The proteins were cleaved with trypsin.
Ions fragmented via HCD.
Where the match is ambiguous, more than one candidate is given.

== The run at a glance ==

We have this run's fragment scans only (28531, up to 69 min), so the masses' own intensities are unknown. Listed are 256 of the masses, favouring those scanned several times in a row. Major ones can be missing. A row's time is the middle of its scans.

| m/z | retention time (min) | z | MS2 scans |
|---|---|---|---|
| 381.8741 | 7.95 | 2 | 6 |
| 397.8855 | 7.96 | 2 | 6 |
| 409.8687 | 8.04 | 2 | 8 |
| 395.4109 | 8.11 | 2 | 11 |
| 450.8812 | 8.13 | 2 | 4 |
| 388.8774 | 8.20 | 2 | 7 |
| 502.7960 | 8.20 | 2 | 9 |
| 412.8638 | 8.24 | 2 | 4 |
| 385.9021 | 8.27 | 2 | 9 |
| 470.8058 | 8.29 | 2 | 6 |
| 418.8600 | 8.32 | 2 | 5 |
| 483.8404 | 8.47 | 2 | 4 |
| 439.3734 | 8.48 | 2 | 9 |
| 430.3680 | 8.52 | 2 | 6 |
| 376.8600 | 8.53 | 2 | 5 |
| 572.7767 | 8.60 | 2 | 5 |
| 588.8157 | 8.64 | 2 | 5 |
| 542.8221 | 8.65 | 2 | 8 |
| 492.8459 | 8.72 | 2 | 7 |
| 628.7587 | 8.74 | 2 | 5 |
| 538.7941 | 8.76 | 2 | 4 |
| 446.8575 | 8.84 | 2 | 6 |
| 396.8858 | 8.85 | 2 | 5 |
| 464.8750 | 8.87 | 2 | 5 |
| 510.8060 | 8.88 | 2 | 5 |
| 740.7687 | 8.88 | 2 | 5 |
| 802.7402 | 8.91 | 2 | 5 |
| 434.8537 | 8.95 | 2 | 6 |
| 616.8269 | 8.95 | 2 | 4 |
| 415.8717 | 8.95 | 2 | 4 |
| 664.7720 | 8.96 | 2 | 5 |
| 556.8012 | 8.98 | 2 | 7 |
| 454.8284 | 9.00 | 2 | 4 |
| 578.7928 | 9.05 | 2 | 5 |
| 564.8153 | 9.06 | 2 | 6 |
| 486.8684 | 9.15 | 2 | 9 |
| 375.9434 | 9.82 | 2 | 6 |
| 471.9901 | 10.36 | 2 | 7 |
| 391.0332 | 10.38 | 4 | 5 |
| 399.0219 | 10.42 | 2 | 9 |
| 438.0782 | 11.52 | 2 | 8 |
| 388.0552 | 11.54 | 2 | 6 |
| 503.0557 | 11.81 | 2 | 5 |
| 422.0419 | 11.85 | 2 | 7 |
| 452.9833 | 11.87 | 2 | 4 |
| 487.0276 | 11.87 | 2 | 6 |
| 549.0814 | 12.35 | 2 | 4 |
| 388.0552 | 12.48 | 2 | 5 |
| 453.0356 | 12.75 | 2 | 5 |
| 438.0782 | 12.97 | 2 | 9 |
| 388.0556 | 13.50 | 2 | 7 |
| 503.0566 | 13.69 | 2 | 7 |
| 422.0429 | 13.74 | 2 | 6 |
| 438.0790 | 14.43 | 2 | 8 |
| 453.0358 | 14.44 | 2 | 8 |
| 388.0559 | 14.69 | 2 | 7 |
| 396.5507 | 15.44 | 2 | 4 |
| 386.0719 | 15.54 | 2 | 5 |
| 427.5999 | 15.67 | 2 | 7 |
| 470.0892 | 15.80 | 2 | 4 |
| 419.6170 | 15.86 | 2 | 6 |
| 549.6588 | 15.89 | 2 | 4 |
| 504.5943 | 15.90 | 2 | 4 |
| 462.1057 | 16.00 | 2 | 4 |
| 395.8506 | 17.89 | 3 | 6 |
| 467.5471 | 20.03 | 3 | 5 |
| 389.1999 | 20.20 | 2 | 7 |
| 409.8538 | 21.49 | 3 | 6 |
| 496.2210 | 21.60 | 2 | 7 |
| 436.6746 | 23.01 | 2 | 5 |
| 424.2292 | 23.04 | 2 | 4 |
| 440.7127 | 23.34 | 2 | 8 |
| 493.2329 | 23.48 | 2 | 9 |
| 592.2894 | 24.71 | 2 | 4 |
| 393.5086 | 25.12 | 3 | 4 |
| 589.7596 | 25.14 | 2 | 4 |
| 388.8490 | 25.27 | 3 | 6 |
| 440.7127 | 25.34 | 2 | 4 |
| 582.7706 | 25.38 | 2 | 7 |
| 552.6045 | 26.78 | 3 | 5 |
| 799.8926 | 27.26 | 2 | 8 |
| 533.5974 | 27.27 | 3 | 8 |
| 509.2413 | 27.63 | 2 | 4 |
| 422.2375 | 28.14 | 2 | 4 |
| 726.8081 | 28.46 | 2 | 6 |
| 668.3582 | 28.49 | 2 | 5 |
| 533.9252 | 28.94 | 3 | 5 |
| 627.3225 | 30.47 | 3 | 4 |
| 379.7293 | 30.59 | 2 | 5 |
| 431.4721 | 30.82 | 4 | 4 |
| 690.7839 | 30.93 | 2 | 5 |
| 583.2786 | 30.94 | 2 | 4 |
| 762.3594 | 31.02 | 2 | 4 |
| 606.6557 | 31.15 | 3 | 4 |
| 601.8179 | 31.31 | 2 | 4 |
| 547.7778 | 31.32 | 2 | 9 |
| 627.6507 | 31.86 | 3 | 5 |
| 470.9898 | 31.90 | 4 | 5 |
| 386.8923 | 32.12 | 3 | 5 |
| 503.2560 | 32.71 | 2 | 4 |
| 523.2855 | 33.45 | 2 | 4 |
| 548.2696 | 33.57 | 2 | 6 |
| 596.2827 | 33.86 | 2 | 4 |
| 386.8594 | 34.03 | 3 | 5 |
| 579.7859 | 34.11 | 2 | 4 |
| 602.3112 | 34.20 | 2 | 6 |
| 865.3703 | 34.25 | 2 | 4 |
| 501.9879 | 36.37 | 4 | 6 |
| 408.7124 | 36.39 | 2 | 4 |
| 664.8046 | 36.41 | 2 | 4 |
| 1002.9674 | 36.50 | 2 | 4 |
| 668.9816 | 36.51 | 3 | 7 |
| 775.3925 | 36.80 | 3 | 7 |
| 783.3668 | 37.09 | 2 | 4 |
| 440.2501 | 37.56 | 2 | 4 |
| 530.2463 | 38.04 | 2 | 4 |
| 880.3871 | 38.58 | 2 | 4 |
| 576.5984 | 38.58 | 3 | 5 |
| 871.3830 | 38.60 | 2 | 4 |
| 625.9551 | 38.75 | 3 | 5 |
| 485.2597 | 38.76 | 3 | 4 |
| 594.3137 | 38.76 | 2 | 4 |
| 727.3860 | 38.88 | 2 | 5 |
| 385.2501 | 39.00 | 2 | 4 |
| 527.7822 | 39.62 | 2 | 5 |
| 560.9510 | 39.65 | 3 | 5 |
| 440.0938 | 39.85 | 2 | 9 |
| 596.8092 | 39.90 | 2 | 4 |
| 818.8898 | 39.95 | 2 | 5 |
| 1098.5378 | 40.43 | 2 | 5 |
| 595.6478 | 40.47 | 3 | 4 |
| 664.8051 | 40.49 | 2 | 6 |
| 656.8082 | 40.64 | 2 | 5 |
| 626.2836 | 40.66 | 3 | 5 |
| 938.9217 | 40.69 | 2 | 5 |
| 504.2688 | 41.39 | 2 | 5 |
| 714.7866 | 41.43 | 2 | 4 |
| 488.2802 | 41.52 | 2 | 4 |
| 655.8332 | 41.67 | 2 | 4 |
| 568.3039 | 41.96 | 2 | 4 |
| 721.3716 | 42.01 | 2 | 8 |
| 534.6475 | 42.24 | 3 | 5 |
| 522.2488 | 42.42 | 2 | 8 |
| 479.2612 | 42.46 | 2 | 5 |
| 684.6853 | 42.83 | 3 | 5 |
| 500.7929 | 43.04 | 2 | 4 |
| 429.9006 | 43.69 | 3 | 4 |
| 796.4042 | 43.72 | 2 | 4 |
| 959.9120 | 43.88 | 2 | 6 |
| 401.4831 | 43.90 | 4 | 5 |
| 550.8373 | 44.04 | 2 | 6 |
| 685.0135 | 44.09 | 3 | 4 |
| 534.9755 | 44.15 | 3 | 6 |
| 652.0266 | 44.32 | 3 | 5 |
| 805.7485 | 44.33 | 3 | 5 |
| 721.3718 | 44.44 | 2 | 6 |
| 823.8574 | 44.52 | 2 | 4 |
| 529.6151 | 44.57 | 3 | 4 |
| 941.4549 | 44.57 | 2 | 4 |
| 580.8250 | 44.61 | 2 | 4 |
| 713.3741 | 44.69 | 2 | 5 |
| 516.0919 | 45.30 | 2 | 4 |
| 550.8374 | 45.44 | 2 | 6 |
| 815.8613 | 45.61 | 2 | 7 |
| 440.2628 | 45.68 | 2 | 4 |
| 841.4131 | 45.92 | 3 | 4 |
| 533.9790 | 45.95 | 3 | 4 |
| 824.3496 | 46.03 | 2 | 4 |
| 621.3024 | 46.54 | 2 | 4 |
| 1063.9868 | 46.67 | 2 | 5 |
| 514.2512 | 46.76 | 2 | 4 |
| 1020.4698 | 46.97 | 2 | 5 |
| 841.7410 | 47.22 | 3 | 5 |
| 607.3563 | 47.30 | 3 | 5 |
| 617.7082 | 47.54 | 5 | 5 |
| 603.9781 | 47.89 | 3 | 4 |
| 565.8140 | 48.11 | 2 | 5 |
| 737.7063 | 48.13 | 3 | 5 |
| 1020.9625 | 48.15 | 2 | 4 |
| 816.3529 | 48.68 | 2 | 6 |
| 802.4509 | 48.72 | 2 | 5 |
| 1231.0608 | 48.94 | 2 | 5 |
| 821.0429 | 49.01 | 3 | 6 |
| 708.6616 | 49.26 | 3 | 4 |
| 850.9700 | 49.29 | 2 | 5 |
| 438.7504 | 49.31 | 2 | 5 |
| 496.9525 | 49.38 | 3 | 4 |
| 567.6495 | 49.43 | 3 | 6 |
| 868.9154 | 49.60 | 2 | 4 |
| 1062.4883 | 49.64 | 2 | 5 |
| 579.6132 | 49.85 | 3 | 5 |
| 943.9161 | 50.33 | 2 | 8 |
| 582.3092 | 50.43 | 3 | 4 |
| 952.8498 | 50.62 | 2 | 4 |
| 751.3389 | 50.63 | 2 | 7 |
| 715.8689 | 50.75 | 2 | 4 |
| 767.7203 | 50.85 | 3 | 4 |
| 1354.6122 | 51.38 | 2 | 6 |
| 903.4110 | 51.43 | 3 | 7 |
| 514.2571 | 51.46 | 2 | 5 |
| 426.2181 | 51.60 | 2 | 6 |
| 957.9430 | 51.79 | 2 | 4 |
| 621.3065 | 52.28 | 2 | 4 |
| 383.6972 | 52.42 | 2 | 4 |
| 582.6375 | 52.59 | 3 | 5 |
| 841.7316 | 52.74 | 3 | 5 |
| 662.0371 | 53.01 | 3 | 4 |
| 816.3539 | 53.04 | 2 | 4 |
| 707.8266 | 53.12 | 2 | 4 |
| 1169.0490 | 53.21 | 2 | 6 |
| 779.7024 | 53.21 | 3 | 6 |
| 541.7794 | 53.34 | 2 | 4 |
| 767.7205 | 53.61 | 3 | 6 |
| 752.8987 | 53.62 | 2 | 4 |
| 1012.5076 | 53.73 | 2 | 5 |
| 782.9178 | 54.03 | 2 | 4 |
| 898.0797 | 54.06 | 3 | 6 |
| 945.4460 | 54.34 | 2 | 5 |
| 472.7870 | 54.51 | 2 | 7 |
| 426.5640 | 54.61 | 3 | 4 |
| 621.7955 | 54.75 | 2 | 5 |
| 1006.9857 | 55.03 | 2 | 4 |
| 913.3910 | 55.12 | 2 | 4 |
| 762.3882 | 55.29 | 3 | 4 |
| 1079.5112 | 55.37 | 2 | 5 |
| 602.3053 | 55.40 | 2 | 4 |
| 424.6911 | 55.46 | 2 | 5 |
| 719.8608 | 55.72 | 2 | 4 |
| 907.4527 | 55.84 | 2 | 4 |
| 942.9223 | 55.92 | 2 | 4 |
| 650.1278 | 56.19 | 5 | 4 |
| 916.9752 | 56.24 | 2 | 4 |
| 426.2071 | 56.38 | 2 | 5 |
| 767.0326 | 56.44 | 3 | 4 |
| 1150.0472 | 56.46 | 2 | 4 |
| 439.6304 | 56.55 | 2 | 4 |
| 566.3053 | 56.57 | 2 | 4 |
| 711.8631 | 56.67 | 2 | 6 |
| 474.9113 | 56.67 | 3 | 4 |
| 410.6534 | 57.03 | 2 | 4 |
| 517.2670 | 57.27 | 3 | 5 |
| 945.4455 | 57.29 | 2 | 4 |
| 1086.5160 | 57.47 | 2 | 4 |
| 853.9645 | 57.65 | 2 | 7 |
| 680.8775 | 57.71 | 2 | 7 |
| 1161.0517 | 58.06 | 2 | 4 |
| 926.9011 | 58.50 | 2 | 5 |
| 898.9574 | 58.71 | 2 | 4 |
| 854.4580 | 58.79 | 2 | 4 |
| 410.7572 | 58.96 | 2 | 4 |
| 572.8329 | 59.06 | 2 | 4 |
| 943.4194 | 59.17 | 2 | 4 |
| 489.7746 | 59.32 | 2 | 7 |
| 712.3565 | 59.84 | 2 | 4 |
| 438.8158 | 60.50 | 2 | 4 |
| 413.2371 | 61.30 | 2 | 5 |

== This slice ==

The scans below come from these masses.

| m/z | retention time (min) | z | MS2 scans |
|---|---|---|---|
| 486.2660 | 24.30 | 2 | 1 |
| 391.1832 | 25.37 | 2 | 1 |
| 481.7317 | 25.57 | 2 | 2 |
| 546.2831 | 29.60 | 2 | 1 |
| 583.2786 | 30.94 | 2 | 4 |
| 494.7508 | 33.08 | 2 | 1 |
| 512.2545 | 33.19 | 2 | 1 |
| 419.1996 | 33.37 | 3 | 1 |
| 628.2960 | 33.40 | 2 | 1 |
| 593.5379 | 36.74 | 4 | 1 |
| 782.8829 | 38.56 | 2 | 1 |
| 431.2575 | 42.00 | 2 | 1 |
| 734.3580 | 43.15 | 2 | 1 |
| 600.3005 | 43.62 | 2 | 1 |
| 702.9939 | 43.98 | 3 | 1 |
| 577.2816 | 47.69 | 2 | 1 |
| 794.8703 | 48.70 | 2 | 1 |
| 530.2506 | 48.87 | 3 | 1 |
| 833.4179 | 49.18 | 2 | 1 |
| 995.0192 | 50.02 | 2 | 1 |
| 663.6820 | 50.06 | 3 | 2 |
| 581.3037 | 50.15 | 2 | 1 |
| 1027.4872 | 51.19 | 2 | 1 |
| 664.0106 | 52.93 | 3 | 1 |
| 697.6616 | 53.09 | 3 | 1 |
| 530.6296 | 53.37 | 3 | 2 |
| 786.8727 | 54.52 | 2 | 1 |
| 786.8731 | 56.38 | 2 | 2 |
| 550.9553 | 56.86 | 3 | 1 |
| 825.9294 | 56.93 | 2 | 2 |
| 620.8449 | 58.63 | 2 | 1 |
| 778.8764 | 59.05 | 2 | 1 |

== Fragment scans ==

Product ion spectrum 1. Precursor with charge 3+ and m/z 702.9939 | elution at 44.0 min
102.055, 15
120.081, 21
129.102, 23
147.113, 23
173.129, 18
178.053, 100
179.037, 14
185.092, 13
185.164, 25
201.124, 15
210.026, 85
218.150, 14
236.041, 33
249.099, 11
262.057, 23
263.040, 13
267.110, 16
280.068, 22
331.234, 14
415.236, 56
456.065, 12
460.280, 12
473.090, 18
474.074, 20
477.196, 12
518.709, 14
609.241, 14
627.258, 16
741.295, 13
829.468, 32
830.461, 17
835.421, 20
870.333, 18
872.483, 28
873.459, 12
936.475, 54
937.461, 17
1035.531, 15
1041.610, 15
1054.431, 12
Matched peaks: 102.055 [a(1)], 129.102 [y(1)-H2O], 147.113 [y(1)], 201.124 [y(2)-NH3], 218.150 [y(2)], 249.099 [b(2)-H2O], 267.110 [b(2)], 331.234 [y(3)], 460.280 [y(4)], 477.196 [b(8)-H2O^2+], 609.241 [b(5)-H2O], 627.258 [b(5)], 741.295 [b(6)], 835.421 [y(7)], 870.333 [b(7)], 936.475 [y(8)], 1035.531 [y(9)], 1054.431 [b(9)-H2O]
Possible peptides: {"EHC(+57.02)SINETTVTDM(+15.99)LELAK": "confident"}

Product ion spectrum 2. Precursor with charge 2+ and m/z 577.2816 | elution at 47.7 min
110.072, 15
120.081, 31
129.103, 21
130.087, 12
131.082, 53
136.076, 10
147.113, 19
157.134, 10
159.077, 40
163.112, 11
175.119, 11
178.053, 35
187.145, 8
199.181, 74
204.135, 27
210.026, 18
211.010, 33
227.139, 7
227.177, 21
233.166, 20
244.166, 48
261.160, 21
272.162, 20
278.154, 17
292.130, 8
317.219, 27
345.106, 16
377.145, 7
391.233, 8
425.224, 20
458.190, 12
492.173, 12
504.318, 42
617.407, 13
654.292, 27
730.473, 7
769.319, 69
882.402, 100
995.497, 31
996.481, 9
Matched peaks: 120.081 [immonium F], 129.103 [y(1)-H2O], 130.087 [y(1)-NH3], 131.082 [a(2)], 147.113 [y(1)], 159.077 [b(2)], 199.181 [int(IL-CO)], 227.177 [int(IL)], 244.166 [a(3)], 272.162 [b(3)], 278.154 [y(2)], 345.106 [int(DND)], 377.145 [int(NDF)], 425.224 [y(3)], 458.190 [int(LDND)], 492.173 [int(DNDF)], 654.292 [y(5)], 769.319 [y(6)], 882.402 [y(7)], 995.497 [y(8)]
Possible peptides: {"SAILDNDFMK": "confident"}

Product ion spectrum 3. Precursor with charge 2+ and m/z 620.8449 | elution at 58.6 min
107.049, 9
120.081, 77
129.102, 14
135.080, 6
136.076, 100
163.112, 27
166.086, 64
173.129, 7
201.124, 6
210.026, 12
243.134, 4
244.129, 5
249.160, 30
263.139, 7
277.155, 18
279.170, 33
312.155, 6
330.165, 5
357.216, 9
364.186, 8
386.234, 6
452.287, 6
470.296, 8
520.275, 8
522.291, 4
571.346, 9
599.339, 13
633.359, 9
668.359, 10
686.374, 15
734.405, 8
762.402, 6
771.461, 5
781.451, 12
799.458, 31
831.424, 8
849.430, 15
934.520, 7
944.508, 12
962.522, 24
Matched peaks: 120.081 [immonium F], 136.076 [immonium Y], 166.086 [y(1)], 201.124 [a(2)], 243.134 [int(LE)], 244.129 [int(DK)], 249.160 [int(IY-CO)], 277.155 [int(IY)], 279.170 [y(2)], 312.155 [int(LES-H2O)], 330.165 [int(LES)], 357.216 [b(3)], 364.186 [int(SIY)], 452.287 [b(4)-H2O], 470.296 [b(4)], 571.346 [a(5)], 599.339 [b(5)], 668.359 [b(6)-H2O], 686.374 [b(6)], 771.461 [a(7)], 781.451 [b(7)-H2O], 799.458 [b(7)], 934.520 [a(8)], 944.508 [b(8)-H2O], 962.522 [b(8)]
Possible peptides: {"IDKLESIYLF": "confident"}

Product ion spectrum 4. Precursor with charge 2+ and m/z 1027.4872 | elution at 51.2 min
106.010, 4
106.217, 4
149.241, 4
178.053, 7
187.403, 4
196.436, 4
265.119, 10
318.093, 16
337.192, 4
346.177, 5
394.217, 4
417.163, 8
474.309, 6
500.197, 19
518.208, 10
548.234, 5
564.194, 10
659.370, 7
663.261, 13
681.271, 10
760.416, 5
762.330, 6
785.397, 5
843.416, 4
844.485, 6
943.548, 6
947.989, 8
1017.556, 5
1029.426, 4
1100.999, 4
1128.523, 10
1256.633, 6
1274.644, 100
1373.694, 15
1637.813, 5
Matched peaks: 265.119 [int(TY)], 318.093 [b(3)], 417.163 [b(4)], 500.197 [b(5)-H2O], 518.208 [b(5)], 659.370 [y(6)], 663.261 [b(6)-H2O], 681.271 [b(6)], 760.416 [y(7)], 762.330 [b(7)-H2O], 1017.556 [y(10)], 1256.633 [y(12)-H2O], 1274.644 [y(12)], 1373.694 [y(13)], 1637.813 [y(15)]
Possible peptides: {"DSDVTYVPC(+57.02)SGLTGENLVK": "fairly confident"}

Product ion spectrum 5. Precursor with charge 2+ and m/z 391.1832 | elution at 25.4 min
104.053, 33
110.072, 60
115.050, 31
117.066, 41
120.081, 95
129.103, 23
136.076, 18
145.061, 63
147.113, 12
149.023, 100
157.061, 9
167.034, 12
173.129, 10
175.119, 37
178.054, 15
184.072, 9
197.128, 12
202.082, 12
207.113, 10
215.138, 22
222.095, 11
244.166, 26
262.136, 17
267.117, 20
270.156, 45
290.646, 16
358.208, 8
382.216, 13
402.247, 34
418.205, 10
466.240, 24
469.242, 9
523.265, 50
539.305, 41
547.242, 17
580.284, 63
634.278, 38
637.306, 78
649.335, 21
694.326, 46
Matched peaks: 115.050 [int(GG)], 117.066 [a(2)], 120.081 [immonium F], 145.061 [b(2)], 184.072 [b(3)-H2O], 202.082 [b(3)], 262.136 [y(5)^2+], 290.646 [y(6)^2+], 466.240 [y(4)], 523.265 [y(5)], 580.284 [y(6)], 637.306 [y(7)], 694.326 [y(8)]
Possible peptides: {"SGGGGGRFS": "confident"}

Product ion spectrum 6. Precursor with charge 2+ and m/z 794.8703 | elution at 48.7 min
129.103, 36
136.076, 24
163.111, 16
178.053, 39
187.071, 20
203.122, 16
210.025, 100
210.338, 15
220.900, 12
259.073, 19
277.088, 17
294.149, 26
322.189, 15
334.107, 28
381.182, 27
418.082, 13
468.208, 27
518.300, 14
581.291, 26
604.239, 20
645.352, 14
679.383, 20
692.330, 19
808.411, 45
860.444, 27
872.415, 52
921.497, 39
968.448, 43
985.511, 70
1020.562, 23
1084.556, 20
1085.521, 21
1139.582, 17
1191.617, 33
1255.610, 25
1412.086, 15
Matched peaks: 129.103 [y(1)-H2O], 136.076 [immonium Y], 187.071 [b(2)], 294.149 [y(2)], 334.107 [b(3)], 381.182 [y(3)], 468.208 [y(4)], 518.300 [int(LYQL)], 581.291 [y(5)], 604.239 [b(6)], 645.352 [y(6)-CH4SO], 692.330 [y(6)-NH3], 872.415 [y(7)], 985.511 [y(8)], 1084.556 [y(9)], 1255.610 [y(11)]
Possible peptides: {"DAM(+15.99)GNVLYQLSSM(+15.99)K": "confident"}

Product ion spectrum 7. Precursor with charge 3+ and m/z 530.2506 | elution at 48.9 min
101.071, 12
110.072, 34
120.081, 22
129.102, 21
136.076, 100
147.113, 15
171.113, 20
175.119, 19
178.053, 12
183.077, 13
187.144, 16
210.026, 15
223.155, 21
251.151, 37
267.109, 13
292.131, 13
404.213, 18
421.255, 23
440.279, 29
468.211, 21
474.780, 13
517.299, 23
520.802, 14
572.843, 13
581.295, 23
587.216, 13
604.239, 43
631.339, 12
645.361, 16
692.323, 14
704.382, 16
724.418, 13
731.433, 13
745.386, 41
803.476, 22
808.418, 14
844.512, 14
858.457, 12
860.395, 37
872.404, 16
The same neutral mass as scan 6, in a different charge state and at about the same time. Recurring here: scan 6's b(6), y(4), y(5) and y(7).
Matched peaks: 101.071 [immonium Q], 129.102 [y(1)-H2O], 136.076 [immonium Y], 147.113 [y(1)], 404.213 [y(4)-CH4SO], 468.211 [y(4)], 517.299 [y(5)-CH4SO], 581.295 [y(5)], 587.216 [b(6)-NH3], 604.239 [b(6)], 692.323 [y(6)-NH3], 808.418 [y(7)-CH4SO], 872.404 [y(7)]
Possible peptides: {"DAM(+15.99)GNVLYQLSSM(+15.99)K": "fairly confident"}

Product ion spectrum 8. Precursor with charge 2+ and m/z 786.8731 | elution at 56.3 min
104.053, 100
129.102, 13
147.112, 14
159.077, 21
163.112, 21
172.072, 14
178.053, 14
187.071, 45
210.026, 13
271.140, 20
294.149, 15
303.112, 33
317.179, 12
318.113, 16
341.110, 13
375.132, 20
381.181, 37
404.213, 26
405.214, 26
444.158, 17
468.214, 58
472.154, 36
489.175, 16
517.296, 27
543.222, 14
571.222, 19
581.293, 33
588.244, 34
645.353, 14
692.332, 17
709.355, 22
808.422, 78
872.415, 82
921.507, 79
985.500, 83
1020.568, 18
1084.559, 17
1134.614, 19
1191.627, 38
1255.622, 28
Compared with scan 6, the neutral mass is about 15.99 Da lighter. The peaks in common include scan 6's y(2), y(3), y(4), y(5), y(7), y(8), y(9) and y(11). Moved by the same mass: that scan's b(3) to 318.113, b(6) to 588.244.
Matched peaks: 104.053 [immonium M], 129.102 [y(1)-H2O], 147.112 [y(1)], 159.077 [a(2)], 172.072 [int(GN)], 187.071 [b(2)], 271.140 [int(GNV)], 294.149 [y(2)], 303.112 [int(MGN)], 317.179 [y(3)-CH4SO], 318.113 [b(3)], 375.132 [b(4)], 381.181 [y(3)], 404.213 [y(4)-CH4SO], 405.214 [int(LYQ)], 468.214 [y(4)], 472.154 [b(5)-NH3], 489.175 [b(5)], 517.296 [y(5)-CH4SO], 571.222 [b(6)-NH3], 581.293 [y(5)], 588.244 [b(6)], 645.353 [y(6)-CH4SO], 692.332 [y(6)-NH3], 709.355 [y(6)], 808.422 [y(7)-CH4SO], 872.415 [y(7)], 921.507 [y(8)-CH4SO], 985.500 [y(8)], 1020.568 [y(9)-CH4SO], 1084.559 [y(9)], 1134.614 [y(10)-CH4SO], 1191.627 [y(11)-CH4SO], 1255.622 [y(11)]
Possible peptides: {"DAMGNVLYQLSSM(+15.99)K": "confident"}

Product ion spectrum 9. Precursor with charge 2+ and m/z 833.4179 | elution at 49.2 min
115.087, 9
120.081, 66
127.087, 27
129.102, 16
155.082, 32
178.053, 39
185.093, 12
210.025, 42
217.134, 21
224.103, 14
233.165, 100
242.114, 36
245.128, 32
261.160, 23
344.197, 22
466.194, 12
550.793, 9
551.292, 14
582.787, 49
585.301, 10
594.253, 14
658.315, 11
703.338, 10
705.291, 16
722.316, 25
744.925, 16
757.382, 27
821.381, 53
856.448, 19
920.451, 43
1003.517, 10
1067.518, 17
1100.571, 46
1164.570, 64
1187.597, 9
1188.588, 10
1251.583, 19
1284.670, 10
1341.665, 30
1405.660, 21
Matched peaks: 120.081 [immonium F], 127.087 [int(GP-CO)], 129.102 [y(1)-H2O], 155.082 [int(GP)], 185.093 [int(PS)], 217.134 [int(PF-CO)], 224.103 [int(GPS-H2O)], 233.165 [a(2)], 242.114 [int(GPS)], 245.128 [int(PF)], 261.160 [b(2)], 344.197 [int(PFV)], 466.194 [y(4)], 550.793 [y(10)-CH4SO^2+], 582.787 [y(10)^2+], 594.253 [y(5)], 658.315 [y(6)-CH4SO], 703.338 [y(13)^2+], 705.291 [y(6)-NH3], 722.316 [y(6)], 757.382 [y(7)-CH4SO], 821.381 [y(7)], 856.448 [y(8)-CH4SO], 920.451 [y(8)], 1003.517 [y(9)-CH4SO], 1067.518 [y(9)], 1100.571 [y(10)-CH4SO], 1164.570 [y(10)], 1187.597 [y(11)-CH4SO], 1251.583 [y(11)], 1405.660 [y(13)]
Possible peptides: {"FIGPSPFVVQQM(+15.99)GDK": "confident"}

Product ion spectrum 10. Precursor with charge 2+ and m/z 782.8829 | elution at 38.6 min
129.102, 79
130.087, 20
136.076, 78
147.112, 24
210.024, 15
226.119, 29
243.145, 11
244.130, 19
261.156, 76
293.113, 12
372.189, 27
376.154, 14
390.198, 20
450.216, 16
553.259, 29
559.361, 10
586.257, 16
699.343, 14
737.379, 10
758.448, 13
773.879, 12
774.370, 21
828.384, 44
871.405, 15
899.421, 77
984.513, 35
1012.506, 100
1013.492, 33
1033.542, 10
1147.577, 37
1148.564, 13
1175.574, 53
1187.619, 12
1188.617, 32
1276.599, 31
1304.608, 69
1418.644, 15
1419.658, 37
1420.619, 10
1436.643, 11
Matched peaks: 129.102 [y(1)-H2O], 130.087 [y(1)-NH3], 136.076 [immonium Y], 147.112 [y(1)], 243.145 [y(2)-H2O], 244.130 [y(2)-NH3], 261.156 [y(2)], 293.113 [int(YE)], 372.189 [y(3)-H2O], 390.198 [y(3)], 450.216 [b(8)^2+], 553.259 [y(4)], 586.257 [b(5)], 699.343 [b(6)], 737.379 [y(6)], 773.879 [precursor-H2O^2+], 774.370 [precursor-NH3^2+], 828.384 [b(7)], 899.421 [b(8)], 984.513 [a(9)], 1012.506 [b(9)], 1147.577 [a(10)], 1175.574 [b(10)], 1304.608 [b(11)], 1418.644 [b(12)]
Possible peptides: {"ANRDEIEALYENK": "confident"}

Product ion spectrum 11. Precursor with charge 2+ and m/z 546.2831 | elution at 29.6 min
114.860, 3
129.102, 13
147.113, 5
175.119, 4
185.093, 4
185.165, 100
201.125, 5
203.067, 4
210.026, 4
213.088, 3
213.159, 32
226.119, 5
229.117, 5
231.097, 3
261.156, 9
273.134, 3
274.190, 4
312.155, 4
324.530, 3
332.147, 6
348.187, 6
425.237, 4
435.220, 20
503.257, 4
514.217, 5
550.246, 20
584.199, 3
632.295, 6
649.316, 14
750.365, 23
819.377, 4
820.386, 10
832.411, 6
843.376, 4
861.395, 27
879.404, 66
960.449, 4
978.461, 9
Matched peaks: 129.102 [y(1)-H2O], 147.113 [y(1)], 185.165 [a(2)], 201.125 [int(TV)], 203.067 [int(DS)], 213.088 [int(ET-H2O)], 213.159 [b(2)], 229.117 [int(VE)], 231.097 [int(ET)], 261.156 [y(2)], 348.187 [y(3)], 425.237 [b(4)-H2O], 435.220 [y(4)], 550.246 [y(5)], 632.295 [y(6)-NH3], 649.316 [y(6)], 750.365 [y(7)], 861.395 [y(8)-H2O], 879.404 [y(8)]
Possible peptides: {"LVETVDSSNK": "confident"}

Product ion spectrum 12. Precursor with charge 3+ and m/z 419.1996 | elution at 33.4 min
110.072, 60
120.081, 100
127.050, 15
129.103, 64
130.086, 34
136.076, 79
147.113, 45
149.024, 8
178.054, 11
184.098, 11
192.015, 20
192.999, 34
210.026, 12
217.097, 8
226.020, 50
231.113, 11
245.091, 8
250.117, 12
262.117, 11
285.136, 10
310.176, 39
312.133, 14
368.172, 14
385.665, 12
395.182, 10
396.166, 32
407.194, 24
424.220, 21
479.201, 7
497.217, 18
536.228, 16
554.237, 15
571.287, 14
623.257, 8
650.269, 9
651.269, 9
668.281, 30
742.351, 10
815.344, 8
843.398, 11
Matched peaks: 110.072 [immonium H], 120.081 [immonium F], 129.103 [y(1)-H2O], 130.086 [y(1)-NH3], 136.076 [immonium Y], 147.113 [y(1)], 262.117 [int(NF)], 285.136 [int(FH)], 310.176 [y(2)], 395.182 [b(3)-H2O], 396.166 [b(3)-NH3], 407.194 [y(3)-NH3], 424.220 [y(3)], 497.217 [b(4)-NH3], 554.237 [b(5)-NH3], 571.287 [y(4)], 668.281 [b(6)-NH3], 742.351 [y(6)], 815.344 [b(7)-NH3], 843.398 [y(7)]
Possible peptides: {"QFHTGNFNYK": "confident"}

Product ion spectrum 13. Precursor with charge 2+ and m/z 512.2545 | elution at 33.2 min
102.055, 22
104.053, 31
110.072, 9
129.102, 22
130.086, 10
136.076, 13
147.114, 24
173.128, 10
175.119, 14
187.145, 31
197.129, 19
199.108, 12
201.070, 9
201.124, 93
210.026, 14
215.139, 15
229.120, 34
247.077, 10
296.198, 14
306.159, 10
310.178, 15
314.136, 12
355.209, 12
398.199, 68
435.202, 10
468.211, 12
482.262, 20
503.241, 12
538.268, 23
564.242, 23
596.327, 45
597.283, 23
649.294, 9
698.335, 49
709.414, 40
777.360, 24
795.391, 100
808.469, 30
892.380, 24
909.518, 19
Matched peaks: 102.055 [immonium E], 129.102 [y(1)-H2O], 130.086 [y(1)-NH3], 147.114 [y(1)], 199.108 [int(PT)], 201.124 [a(2)], 229.120 [b(2)], 314.136 [int(PTD)], 398.199 [y(7)^2+], 482.262 [y(4)], 597.283 [y(5)], 698.335 [y(6)], 795.391 [y(7)]
Possible peptides: {"VEPTDTSFK": "confident"}

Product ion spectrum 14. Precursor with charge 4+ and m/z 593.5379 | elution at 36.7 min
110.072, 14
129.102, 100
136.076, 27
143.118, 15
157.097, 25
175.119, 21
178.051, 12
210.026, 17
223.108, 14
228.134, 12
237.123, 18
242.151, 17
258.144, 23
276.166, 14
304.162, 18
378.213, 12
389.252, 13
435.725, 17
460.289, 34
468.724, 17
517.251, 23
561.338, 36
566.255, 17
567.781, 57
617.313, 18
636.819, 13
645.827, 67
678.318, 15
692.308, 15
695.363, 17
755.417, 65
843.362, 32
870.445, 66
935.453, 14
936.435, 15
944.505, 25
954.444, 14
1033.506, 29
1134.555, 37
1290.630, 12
Matched peaks: none
Possible peptides: no peptide assigned

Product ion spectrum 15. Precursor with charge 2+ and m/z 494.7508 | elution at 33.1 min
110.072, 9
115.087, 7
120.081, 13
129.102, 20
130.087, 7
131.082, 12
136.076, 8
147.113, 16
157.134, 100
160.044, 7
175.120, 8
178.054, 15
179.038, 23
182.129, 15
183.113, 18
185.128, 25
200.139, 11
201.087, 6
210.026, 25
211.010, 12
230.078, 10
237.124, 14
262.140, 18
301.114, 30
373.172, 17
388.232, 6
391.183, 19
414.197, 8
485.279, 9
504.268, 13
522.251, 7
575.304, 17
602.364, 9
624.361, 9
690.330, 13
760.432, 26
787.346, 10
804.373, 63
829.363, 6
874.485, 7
Matched peaks: 129.102 [y(1)-H2O], 130.087 [y(1)-NH3], 147.113 [y(1)], 157.134 [a(2)], 185.128 [b(2)], 230.078 [int(NN(+0.98))], 262.140 [y(2)], 301.114 [int(NN(+0.98)A)], 373.172 [y(3)-H2O], 391.183 [y(3)], 414.197 [b(4)], 504.268 [y(4)], 575.304 [y(5)], 690.330 [y(6)], 787.346 [y(7)-NH3], 804.373 [y(7)]
Possible peptides: {"AINN(+0.98)AIEDK": "fairly confident"}

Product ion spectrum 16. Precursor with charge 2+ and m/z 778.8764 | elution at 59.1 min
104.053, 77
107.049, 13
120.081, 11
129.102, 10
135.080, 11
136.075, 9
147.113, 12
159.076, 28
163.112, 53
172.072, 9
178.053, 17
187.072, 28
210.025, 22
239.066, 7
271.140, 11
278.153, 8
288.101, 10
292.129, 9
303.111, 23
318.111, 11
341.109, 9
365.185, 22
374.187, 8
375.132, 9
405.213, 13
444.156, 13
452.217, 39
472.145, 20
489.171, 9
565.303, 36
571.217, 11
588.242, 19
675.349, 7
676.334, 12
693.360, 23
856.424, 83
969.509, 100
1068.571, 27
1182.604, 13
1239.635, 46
Compared with scan 8, the neutral mass is about 15.99 Da lighter. Shared peaks include that scan's b(2), b(3), b(4), b(5), b(6) and y(1). Moved by the same mass: scan 8's y(2) to 278.153, y(3) to 365.185, y(4) to 452.217, y(5) to 565.303, y(6) to 693.360.
Matched peaks: 104.053 [immonium M], 129.102 [y(1)-H2O], 136.075 [immonium Y], 147.113 [y(1)], 159.076 [a(2)], 172.072 [int(GN)], 187.072 [b(2)], 271.140 [int(GNV)], 278.153 [y(2)], 292.129 [int(YQ)], 303.111 [int(MGN)], 318.111 [b(3)], 365.185 [y(3)], 375.132 [b(4)], 405.213 [int(LYQ)], 452.217 [y(4)], 472.145 [b(5)-NH3], 489.171 [b(5)], 565.303 [y(5)], 571.217 [b(6)-NH3], 588.242 [b(6)], 675.349 [y(6)-H2O], 676.334 [y(6)-NH3], 693.360 [y(6)], 856.424 [y(7)], 969.509 [y(8)], 1068.571 [y(9)], 1182.604 [y(10)], 1239.635 [y(11)]
Possible peptides: {"DAMGNVLYQLSSMK": "confident"}

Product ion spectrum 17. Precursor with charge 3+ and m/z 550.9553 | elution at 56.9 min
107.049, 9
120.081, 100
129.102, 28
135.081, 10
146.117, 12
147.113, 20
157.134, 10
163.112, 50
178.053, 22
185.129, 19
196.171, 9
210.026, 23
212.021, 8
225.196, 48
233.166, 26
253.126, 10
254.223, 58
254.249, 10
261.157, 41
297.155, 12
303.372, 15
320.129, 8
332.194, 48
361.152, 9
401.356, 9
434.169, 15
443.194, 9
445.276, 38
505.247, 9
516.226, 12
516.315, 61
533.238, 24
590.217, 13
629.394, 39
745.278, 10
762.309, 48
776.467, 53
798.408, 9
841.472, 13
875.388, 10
Matched peaks: 120.081 [immonium F], 129.102 [y(1)-H2O], 147.113 [y(1)], 157.134 [int(LA-CO)], 185.129 [int(LA)], 261.157 [y(2)], 320.129 [b(3)], 332.194 [y(3)], 361.152 [int(M(+15.99)NV)], 434.169 [b(4)], 445.276 [y(4)], 505.247 [a(5)], 516.315 [y(5)], 533.238 [b(5)], 629.394 [y(6)], 745.278 [b(7)-NH3], 762.309 [b(7)], 776.467 [y(7)], 875.388 [b(8)]
Possible peptides: {"TAM(+15.99)NVNDIFLAIANK": "confident"}

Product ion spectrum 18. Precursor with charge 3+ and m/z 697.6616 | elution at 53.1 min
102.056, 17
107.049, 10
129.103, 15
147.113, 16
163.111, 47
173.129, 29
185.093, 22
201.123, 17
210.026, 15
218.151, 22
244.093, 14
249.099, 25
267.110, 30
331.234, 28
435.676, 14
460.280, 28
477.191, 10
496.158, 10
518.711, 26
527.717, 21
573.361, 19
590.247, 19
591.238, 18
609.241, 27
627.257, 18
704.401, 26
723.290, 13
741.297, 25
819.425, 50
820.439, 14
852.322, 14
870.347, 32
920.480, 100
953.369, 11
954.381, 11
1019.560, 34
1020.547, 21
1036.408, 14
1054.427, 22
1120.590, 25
Relative to scan 1, the neutral mass is about 16.00 Da lighter. Recurring here: scan 1's b(2), b(5), b(6), b(7), y(1), y(2), y(3) and y(4). Shifted by that mass: that scan's y(7) to 819.425, y(8) to 920.480.
Matched peaks: 102.056 [a(1)], 129.103 [y(1)-H2O], 147.113 [y(1)], 201.123 [y(2)-NH3], 218.151 [y(2)], 244.093 [int(NE)], 249.099 [b(2)-H2O], 267.110 [b(2)], 331.234 [y(3)], 435.676 [b(7)^2+], 460.280 [y(4)], 477.191 [b(8)-H2O^2+], 496.158 [b(4)-H2O], 527.717 [b(9)-H2O^2+], 573.361 [y(5)], 609.241 [b(5)-H2O], 627.257 [b(5)], 704.401 [y(6)], 723.290 [b(6)-H2O], 741.297 [b(6)], 819.425 [y(7)], 852.322 [b(7)-H2O], 870.347 [b(7)], 920.480 [y(8)], 953.369 [b(8)-H2O], 954.381 [b(8)-NH3], 1019.560 [y(9)], 1054.427 [b(9)-H2O], 1120.590 [y(10)]
Possible peptides: {"EHC(+57.02)SINETTVTDMLELAK": "confident"}

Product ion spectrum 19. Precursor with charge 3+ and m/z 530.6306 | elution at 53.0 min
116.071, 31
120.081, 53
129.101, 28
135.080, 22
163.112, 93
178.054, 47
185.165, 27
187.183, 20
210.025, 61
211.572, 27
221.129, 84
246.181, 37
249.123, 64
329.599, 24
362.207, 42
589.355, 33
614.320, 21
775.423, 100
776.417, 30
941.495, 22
Matched peaks: 120.081 [immonium F], 129.101 [y(1)-H2O], 221.129 [a(2)], 246.181 [y(2)], 249.123 [b(2)], 362.207 [b(3)], 589.355 [y(5)], 775.423 [y(7)]
Possible peptides: {"TFLVGPTVGETIEVK": "fairly confident"}

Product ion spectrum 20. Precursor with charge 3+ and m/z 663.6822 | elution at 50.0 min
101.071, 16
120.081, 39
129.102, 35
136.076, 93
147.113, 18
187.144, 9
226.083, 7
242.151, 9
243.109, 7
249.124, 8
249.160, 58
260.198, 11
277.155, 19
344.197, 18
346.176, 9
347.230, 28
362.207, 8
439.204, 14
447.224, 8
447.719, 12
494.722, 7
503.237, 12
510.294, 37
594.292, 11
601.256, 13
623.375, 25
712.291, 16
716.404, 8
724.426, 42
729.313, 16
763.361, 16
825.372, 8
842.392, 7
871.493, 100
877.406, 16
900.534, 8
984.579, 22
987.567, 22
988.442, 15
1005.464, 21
Matched peaks: 101.071 [immonium Q], 120.081 [immonium F], 129.102 [y(1)-H2O], 136.076 [immonium Y], 147.113 [y(1)], 242.151 [int(QI)], 243.109 [int(NQ)], 249.124 [int(FT)], 249.160 [a(2)], 260.198 [y(2)], 277.155 [b(2)], 344.197 [int(IFT-H2O)], 347.230 [y(3)], 362.207 [int(IFT)], 439.204 [b(7)^2+], 494.722 [b(8)-NH3^2+], 503.237 [b(8)^2+], 510.294 [y(4)], 623.375 [y(5)], 724.426 [y(6)], 763.361 [b(6)], 871.493 [y(7)], 877.406 [b(7)], 984.579 [y(8)], 988.442 [b(8)-NH3], 1005.464 [b(8)]
Possible peptides: {"YLKDNENQIFTIYSIK": "confident"}

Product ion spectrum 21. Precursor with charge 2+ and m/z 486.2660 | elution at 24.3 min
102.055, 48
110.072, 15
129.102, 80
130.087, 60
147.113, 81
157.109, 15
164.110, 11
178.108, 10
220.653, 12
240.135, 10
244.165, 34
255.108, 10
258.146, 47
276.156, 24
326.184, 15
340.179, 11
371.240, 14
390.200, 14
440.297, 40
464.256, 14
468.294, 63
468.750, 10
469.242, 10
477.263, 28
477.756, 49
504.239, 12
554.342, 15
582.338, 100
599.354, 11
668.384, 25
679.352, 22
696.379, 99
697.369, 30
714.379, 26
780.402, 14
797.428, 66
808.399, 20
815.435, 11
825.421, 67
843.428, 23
Matched peaks: 102.055 [immonium E], 129.102 [y(1)-H2O], 130.087 [y(1)-NH3], 147.113 [y(1)], 258.146 [y(2)-H2O], 276.156 [y(2)], 340.179 [b(6)-NH3^2+], 390.200 [y(3)], 440.297 [a(4)], 468.294 [b(4)], 477.263 [precursor-H2O^2+], 477.756 [precursor-NH3^2+], 504.239 [y(4)], 554.342 [a(5)], 582.338 [b(5)], 668.384 [a(6)], 679.352 [b(6)-NH3], 696.379 [b(6)], 714.379 [y(6)], 797.428 [a(7)], 808.399 [b(7)-NH3], 815.435 [y(7)], 825.421 [b(7)]
Possible peptides: {"RTPINNEK": "confident"}

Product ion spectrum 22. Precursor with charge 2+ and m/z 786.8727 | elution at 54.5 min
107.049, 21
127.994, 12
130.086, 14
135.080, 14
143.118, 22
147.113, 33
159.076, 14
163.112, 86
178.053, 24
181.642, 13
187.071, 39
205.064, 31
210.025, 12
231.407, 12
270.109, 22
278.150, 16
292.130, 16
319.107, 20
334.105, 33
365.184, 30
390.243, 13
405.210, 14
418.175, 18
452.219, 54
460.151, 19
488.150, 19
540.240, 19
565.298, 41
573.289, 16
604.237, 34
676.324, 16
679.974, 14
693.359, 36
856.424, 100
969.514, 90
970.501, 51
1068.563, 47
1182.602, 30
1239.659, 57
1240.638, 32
Compared with scan 6, this peptide measures about 16.00 Da lighter. The peaks in common include scan 6's b(2), b(3) and b(6). Moved by the same mass: scan 6's y(2) to 278.150, y(3) to 365.184, y(4) to 452.219, y(5) to 565.298, y(7) to 856.424.
Matched peaks: 130.086 [y(1)-NH3], 147.113 [y(1)], 159.076 [a(2)], 187.071 [b(2)], 205.064 [int(M(+15.99)G)], 270.109 [b(3)-CH4SO], 278.150 [y(2)], 292.130 [int(YQ)], 319.107 [int(M(+15.99)GN)], 334.105 [b(3)], 365.184 [y(3)], 405.210 [int(LYQ)], 418.175 [int(M(+15.99)GNV)], 452.219 [y(4)], 488.150 [b(5)-NH3], 540.240 [b(6)-CH4SO], 565.298 [y(5)], 604.237 [b(6)], 676.324 [y(6)-NH3], 693.359 [y(6)], 856.424 [y(7)], 969.514 [y(8)], 1068.563 [y(9)], 1182.602 [y(10)], 1239.659 [y(11)]
Possible peptides: {"DAM(+15.99)GNVLYQLSSMK": "confident"}

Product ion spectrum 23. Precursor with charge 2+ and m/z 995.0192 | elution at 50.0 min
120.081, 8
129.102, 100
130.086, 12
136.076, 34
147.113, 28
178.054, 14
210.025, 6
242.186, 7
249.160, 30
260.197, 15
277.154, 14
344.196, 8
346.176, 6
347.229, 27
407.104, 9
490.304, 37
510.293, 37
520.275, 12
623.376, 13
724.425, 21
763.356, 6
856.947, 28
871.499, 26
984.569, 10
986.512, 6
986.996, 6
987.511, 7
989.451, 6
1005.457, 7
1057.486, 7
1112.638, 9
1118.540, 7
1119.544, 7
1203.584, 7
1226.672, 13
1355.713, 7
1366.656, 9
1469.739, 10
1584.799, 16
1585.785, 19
Same neutral mass as scan 20, in a different charge state and at about the same time. Shared peaks include scan 20's y(1), y(2), y(3), y(4), y(5), y(6), y(7) and y(8).
Matched peaks: 120.081 [immonium F], 129.102 [y(1)-H2O], 130.086 [y(1)-NH3], 136.076 [immonium Y], 147.113 [y(1)], 242.186 [y(2)-H2O], 249.160 [a(2)], 260.197 [y(2)], 277.154 [b(2)], 347.229 [y(3)], 510.293 [y(4)], 520.275 [b(4)], 623.376 [y(5)], 724.425 [y(6)], 763.356 [b(6)], 856.947 [y(14)^2+], 871.499 [y(7)], 984.569 [y(8)], 986.512 [precursor-NH3^2+], 1005.457 [b(8)], 1112.638 [y(9)], 1118.540 [b(9)], 1119.544 [b(9) 13C], 1226.672 [y(10)], 1355.713 [y(11)], 1366.656 [b(11)], 1469.739 [y(12)], 1584.799 [y(13)]
Possible peptides: {"YLKDNENQIFTIYSIK": "confident"}

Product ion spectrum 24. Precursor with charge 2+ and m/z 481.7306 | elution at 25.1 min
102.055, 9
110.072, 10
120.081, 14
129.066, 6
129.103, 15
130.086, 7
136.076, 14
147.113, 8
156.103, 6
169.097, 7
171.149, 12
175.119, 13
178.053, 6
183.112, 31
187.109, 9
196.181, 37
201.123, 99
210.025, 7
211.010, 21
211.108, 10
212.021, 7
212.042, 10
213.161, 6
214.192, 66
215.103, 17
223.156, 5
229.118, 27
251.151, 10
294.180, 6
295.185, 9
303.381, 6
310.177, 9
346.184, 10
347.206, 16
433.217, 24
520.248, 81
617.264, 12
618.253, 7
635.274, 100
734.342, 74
Matched peaks: 102.055 [a(1)], 175.119 [y(1)], 187.109 [int(VD-CO)], 201.123 [a(2)], 211.108 [b(2)-H2O], 215.103 [int(VD)], 229.118 [b(2)], 310.177 [b(3)-H2O], 346.184 [y(3)], 433.217 [y(4)], 520.248 [y(5)], 617.264 [y(6)-H2O], 618.253 [y(6)-NH3], 635.274 [y(6)], 734.342 [y(7)]
Possible peptides: {"EVVDSSGNR": "confident"}

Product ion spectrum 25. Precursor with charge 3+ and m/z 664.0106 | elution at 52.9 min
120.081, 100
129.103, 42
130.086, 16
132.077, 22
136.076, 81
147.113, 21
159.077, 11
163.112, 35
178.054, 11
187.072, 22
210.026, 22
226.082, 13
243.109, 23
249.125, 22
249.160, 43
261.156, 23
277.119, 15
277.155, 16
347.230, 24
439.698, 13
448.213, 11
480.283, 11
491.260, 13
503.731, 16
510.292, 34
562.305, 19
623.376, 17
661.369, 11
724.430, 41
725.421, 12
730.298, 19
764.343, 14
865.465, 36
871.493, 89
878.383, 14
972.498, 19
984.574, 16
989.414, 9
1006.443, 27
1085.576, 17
Relative to scan 20, this peptide measures about 0.99 Da heavier. Recurring here: that scan's b(2), y(1), y(3), y(4), y(5), y(6), y(7) and y(8). Moved by the same mass, divided by the ion's charge: scan 20's b(6) to 764.343, b(7) to 878.383, b(7)^2+ to 439.698, b(8) to 1006.443, b(8)^2+ to 503.731.
Matched peaks: 120.081 [immonium F], 129.103 [y(1)-H2O], 130.086 [y(1)-NH3], 136.076 [immonium Y], 147.113 [y(1)], 243.109 [int(NQ)], 249.125 [int(FT)], 249.160 [a(2)], 277.155 [b(2)], 347.230 [y(3)], 439.698 [b(7)^2+], 503.731 [b(8)^2+], 510.292 [y(4)], 623.376 [y(5)], 724.430 [y(6)], 764.343 [b(6)], 871.493 [y(7)], 878.383 [b(7)], 984.574 [y(8)], 989.414 [b(8)-NH3], 1006.443 [b(8)]
Possible peptides: {"YLKDN(+0.98)ENQIFTIYSIK": "fairly confident"}

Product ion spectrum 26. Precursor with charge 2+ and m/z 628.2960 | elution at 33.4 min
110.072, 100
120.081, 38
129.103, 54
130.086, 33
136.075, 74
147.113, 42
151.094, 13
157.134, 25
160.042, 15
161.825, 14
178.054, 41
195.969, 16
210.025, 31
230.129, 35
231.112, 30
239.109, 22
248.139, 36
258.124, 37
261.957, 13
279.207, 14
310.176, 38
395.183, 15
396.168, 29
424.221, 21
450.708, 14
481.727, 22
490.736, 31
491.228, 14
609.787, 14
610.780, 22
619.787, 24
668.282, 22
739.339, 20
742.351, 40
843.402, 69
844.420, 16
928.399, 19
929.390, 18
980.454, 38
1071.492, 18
The same neutral mass as scan 12, at another charge and at about the same time. Recurring here: scan 12's y(1), y(2), y(3), y(6) and y(7).
Matched peaks: 110.072 [immonium H], 120.081 [immonium F], 129.103 [y(1)-H2O], 130.086 [y(1)-NH3], 136.075 [immonium Y], 147.113 [y(1)], 248.139 [a(2)], 258.124 [b(2)-H2O], 310.176 [y(2)], 395.183 [b(3)-H2O], 396.168 [b(3)-NH3], 424.221 [y(3)], 481.727 [y(8)-H2O^2+], 490.736 [y(8)^2+], 619.787 [precursor-NH3^2+], 668.282 [b(6)-NH3], 742.351 [y(6)], 843.402 [y(7)], 928.399 [b(8)-H2O], 929.390 [b(8)-NH3], 980.454 [y(8)]
Possible peptides: {"QFHTGNFNYK": "confident"}

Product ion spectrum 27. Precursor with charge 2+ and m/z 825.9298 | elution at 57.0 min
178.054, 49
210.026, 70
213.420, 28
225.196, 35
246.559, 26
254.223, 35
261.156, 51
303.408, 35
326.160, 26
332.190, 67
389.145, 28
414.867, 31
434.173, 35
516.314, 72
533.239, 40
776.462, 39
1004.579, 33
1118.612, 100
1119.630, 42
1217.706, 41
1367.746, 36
The same neutral mass as scan 17, in a different charge state and at about the same time. Recurring here: scan 17's b(4), b(5), y(2), y(3), y(5) and y(7).
Matched peaks: 261.156 [y(2)], 332.190 [y(3)], 434.173 [b(4)], 516.314 [y(5)], 533.239 [b(5)], 776.462 [y(7)], 1004.579 [y(9)], 1118.612 [y(10)], 1217.706 [y(11)]
Possible peptides: {"TAM(+15.99)NVNDIFLAIANK": "confident"}

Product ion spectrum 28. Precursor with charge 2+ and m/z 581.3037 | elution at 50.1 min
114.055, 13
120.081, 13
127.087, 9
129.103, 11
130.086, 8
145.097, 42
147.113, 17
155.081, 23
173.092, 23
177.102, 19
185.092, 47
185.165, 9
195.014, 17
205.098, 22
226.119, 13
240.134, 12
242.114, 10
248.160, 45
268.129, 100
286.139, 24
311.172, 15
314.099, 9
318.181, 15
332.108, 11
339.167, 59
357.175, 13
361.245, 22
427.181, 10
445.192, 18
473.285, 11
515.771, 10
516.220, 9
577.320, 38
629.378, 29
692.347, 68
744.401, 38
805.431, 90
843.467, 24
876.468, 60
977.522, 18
Matched peaks: 114.055 [b(1)], 129.103 [y(1)-H2O], 130.086 [y(1)-NH3], 145.097 [int(AT-CO)], 147.113 [y(1)], 155.081 [int(AT-H2O)], 173.092 [int(AT)], 185.092 [b(2)], 248.160 [y(2)], 268.129 [b(3)-H2O], 286.139 [b(3)], 314.099 [int(DSE-H2O)], 332.108 [int(DSE)], 339.167 [b(4)-H2O], 357.175 [b(4)], 361.245 [y(3)], 445.192 [int(LDSE)], 515.771 [y(10)-H2O^2+], 577.320 [y(5)], 692.347 [y(6)], 805.431 [y(7)], 876.468 [y(8)], 977.522 [y(9)]
Possible peptides: {"(+42.01)-AATALDSEITK": "confident"}

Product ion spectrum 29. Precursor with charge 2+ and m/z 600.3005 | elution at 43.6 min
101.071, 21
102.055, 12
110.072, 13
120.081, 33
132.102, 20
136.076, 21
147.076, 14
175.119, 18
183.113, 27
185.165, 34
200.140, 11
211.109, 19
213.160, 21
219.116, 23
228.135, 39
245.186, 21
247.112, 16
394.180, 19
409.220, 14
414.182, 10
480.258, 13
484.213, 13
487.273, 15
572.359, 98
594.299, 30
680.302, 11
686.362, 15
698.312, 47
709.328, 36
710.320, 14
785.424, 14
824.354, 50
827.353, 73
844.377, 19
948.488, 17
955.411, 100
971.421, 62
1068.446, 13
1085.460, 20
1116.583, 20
Matched peaks: 101.071 [immonium Q], 102.055 [immonium E], 110.072 [immonium H], 132.102 [y(1)], 147.076 [a(2)], 245.186 [y(2)], 414.182 [b(8)^2+], 484.213 [b(5)], 680.302 [b(7)-H2O], 698.312 [b(7)], 827.353 [b(8)], 955.411 [b(9)]
Possible peptides: {"SSTAHDVEQIL": "confident"}
Probable co-eluting peptide: LNFDDNASFR, charge 2, m/z 599.78; its peaks: 175.119 [y(1)], 228.135 [b(2)], 409.220 [y(3)], 480.258 [y(4)], 594.299 [y(5)], 709.328 [y(6)], 824.354 [y(7)], 971.421 [y(8)], 1085.460 [y(9)]

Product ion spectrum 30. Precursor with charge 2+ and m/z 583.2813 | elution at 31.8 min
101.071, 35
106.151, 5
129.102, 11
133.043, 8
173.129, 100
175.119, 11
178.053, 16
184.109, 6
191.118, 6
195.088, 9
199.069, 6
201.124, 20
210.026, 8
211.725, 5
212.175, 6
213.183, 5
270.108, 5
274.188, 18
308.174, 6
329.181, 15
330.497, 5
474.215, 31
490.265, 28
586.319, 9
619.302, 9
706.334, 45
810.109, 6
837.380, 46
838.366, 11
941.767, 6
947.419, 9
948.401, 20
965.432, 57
Matched peaks: 101.071 [immonium Q], 173.129 [a(2)], 175.119 [y(1)], 201.124 [b(2)], 274.188 [y(2)], 329.181 [b(3)], 474.215 [y(8)-H2O^2+], 490.265 [y(4)], 619.302 [y(5)], 706.334 [y(6)], 837.380 [y(7)], 947.419 [y(8)-H2O], 948.401 [y(8)-NH3], 965.432 [y(8)]
Possible peptides: {"TVQMSESEVR": "confident"}

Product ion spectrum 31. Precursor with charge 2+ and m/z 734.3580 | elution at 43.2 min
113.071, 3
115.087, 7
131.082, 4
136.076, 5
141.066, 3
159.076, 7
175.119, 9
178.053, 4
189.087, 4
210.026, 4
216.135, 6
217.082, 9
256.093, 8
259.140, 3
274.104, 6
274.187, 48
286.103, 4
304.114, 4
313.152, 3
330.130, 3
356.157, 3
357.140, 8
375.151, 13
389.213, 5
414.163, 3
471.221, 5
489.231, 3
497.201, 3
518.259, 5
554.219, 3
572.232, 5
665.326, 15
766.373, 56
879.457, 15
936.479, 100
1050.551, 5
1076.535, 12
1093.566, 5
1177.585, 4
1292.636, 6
Matched peaks: 131.082 [a(2)], 141.066 [b(2)-H2O], 159.076 [b(2)], 175.119 [y(1)], 189.087 [int(DT-CO)], 217.082 [int(DT)], 256.093 [b(3)-H2O], 259.140 [int(TR(+0.98))], 274.104 [b(3)], 274.187 [y(2)], 286.103 [int(SDT-H2O)], 304.114 [int(SDT)], 357.140 [b(4)-H2O], 375.151 [b(4)], 389.213 [y(3)], 518.259 [y(4)], 572.232 [b(6)-NH3], 665.326 [y(5)], 766.373 [y(6)], 879.457 [y(7)], 936.479 [y(8)], 1076.535 [y(9)-NH3], 1093.566 [y(9)], 1177.585 [y(10)-NH3]
Possible peptides: {"ASDTR(+0.98)GITFEDVR": "fairly confident"}

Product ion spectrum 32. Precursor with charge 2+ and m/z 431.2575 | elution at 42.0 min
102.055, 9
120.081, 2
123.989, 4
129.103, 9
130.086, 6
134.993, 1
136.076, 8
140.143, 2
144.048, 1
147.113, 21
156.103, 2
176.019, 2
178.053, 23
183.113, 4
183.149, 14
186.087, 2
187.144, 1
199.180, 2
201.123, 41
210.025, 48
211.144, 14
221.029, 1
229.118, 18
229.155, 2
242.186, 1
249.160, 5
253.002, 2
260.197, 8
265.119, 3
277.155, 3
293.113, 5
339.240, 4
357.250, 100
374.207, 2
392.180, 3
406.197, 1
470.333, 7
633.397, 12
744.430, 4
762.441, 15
Matched peaks: 102.055 [immonium E], 129.103 [y(1)-H2O], 130.086 [y(1)-NH3], 136.076 [immonium Y], 147.113 [y(1)], 183.149 [int(IP-CO)], 201.123 [a(2)], 211.144 [int(IP)], 229.118 [b(2)], 242.186 [y(2)-H2O], 249.160 [int(YI-CO)], 260.197 [y(2)], 265.119 [int(EY-CO)], 277.155 [int(YI)], 293.113 [int(EY)], 339.240 [y(3)-H2O], 357.250 [y(3)], 374.207 [int(YIP)], 392.180 [b(3)], 406.197 [int(EYI)], 470.333 [y(4)], 633.397 [y(5)], 744.430 [y(6)-H2O], 762.441 [y(6)]
Possible peptides: {"VEYIPLK": "confident"}

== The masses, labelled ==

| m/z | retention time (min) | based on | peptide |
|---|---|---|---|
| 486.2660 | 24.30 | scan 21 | RTPINNEK |
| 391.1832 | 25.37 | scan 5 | SGGGGGRFS |
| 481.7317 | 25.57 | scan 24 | EVVDSSGNR |
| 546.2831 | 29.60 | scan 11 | LVETVDSSNK |
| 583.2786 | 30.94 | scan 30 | TVQMSESEVR |
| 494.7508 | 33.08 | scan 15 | AINN(+0.98)AIEDK |
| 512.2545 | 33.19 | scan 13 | VEPTDTSFK |
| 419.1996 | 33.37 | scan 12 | QFHTGNFNYK |
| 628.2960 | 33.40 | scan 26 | QFHTGNFNYK |
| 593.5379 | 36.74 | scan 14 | unassigned |
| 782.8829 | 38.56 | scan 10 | ANRDEIEALYENK |
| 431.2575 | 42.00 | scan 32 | VEYIPLK |
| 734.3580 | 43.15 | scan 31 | ASDTR(+0.98)GITFEDVR |
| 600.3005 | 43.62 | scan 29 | SSTAHDVEQIL |
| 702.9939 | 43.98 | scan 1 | EHC(+57.02)SINETTVTDM(+15.99)LELAK |
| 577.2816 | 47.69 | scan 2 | SAILDNDFMK |
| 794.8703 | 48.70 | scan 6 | DAM(+15.99)GNVLYQLSSM(+15.99)K |
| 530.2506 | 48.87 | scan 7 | DAM(+15.99)GNVLYQLSSM(+15.99)K |
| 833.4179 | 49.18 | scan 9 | FIGPSPFVVQQM(+15.99)GDK |
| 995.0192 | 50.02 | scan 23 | YLKDNENQIFTIYSIK |
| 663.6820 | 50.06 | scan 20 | YLKDNENQIFTIYSIK |
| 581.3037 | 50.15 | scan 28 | (+42.01)-AATALDSEITK |
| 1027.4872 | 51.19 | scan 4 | DSDVTYVPC(+57.02)SGLTGENLVK |
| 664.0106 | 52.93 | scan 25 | YLKDN(+0.98)ENQIFTIYSIK |
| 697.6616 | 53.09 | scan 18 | EHC(+57.02)SINETTVTDMLELAK |
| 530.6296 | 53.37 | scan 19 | TFLVGPTVGETIEVK |
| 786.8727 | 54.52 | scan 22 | DAM(+15.99)GNVLYQLSSMK |
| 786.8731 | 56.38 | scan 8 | DAMGNVLYQLSSM(+15.99)K |
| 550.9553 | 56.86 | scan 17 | TAM(+15.99)NVNDIFLAIANK |
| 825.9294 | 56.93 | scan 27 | TAM(+15.99)NVNDIFLAIANK |
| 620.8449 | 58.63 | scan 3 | IDKLESIYLF |
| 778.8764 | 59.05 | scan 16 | DAMGNVLYQLSSMK |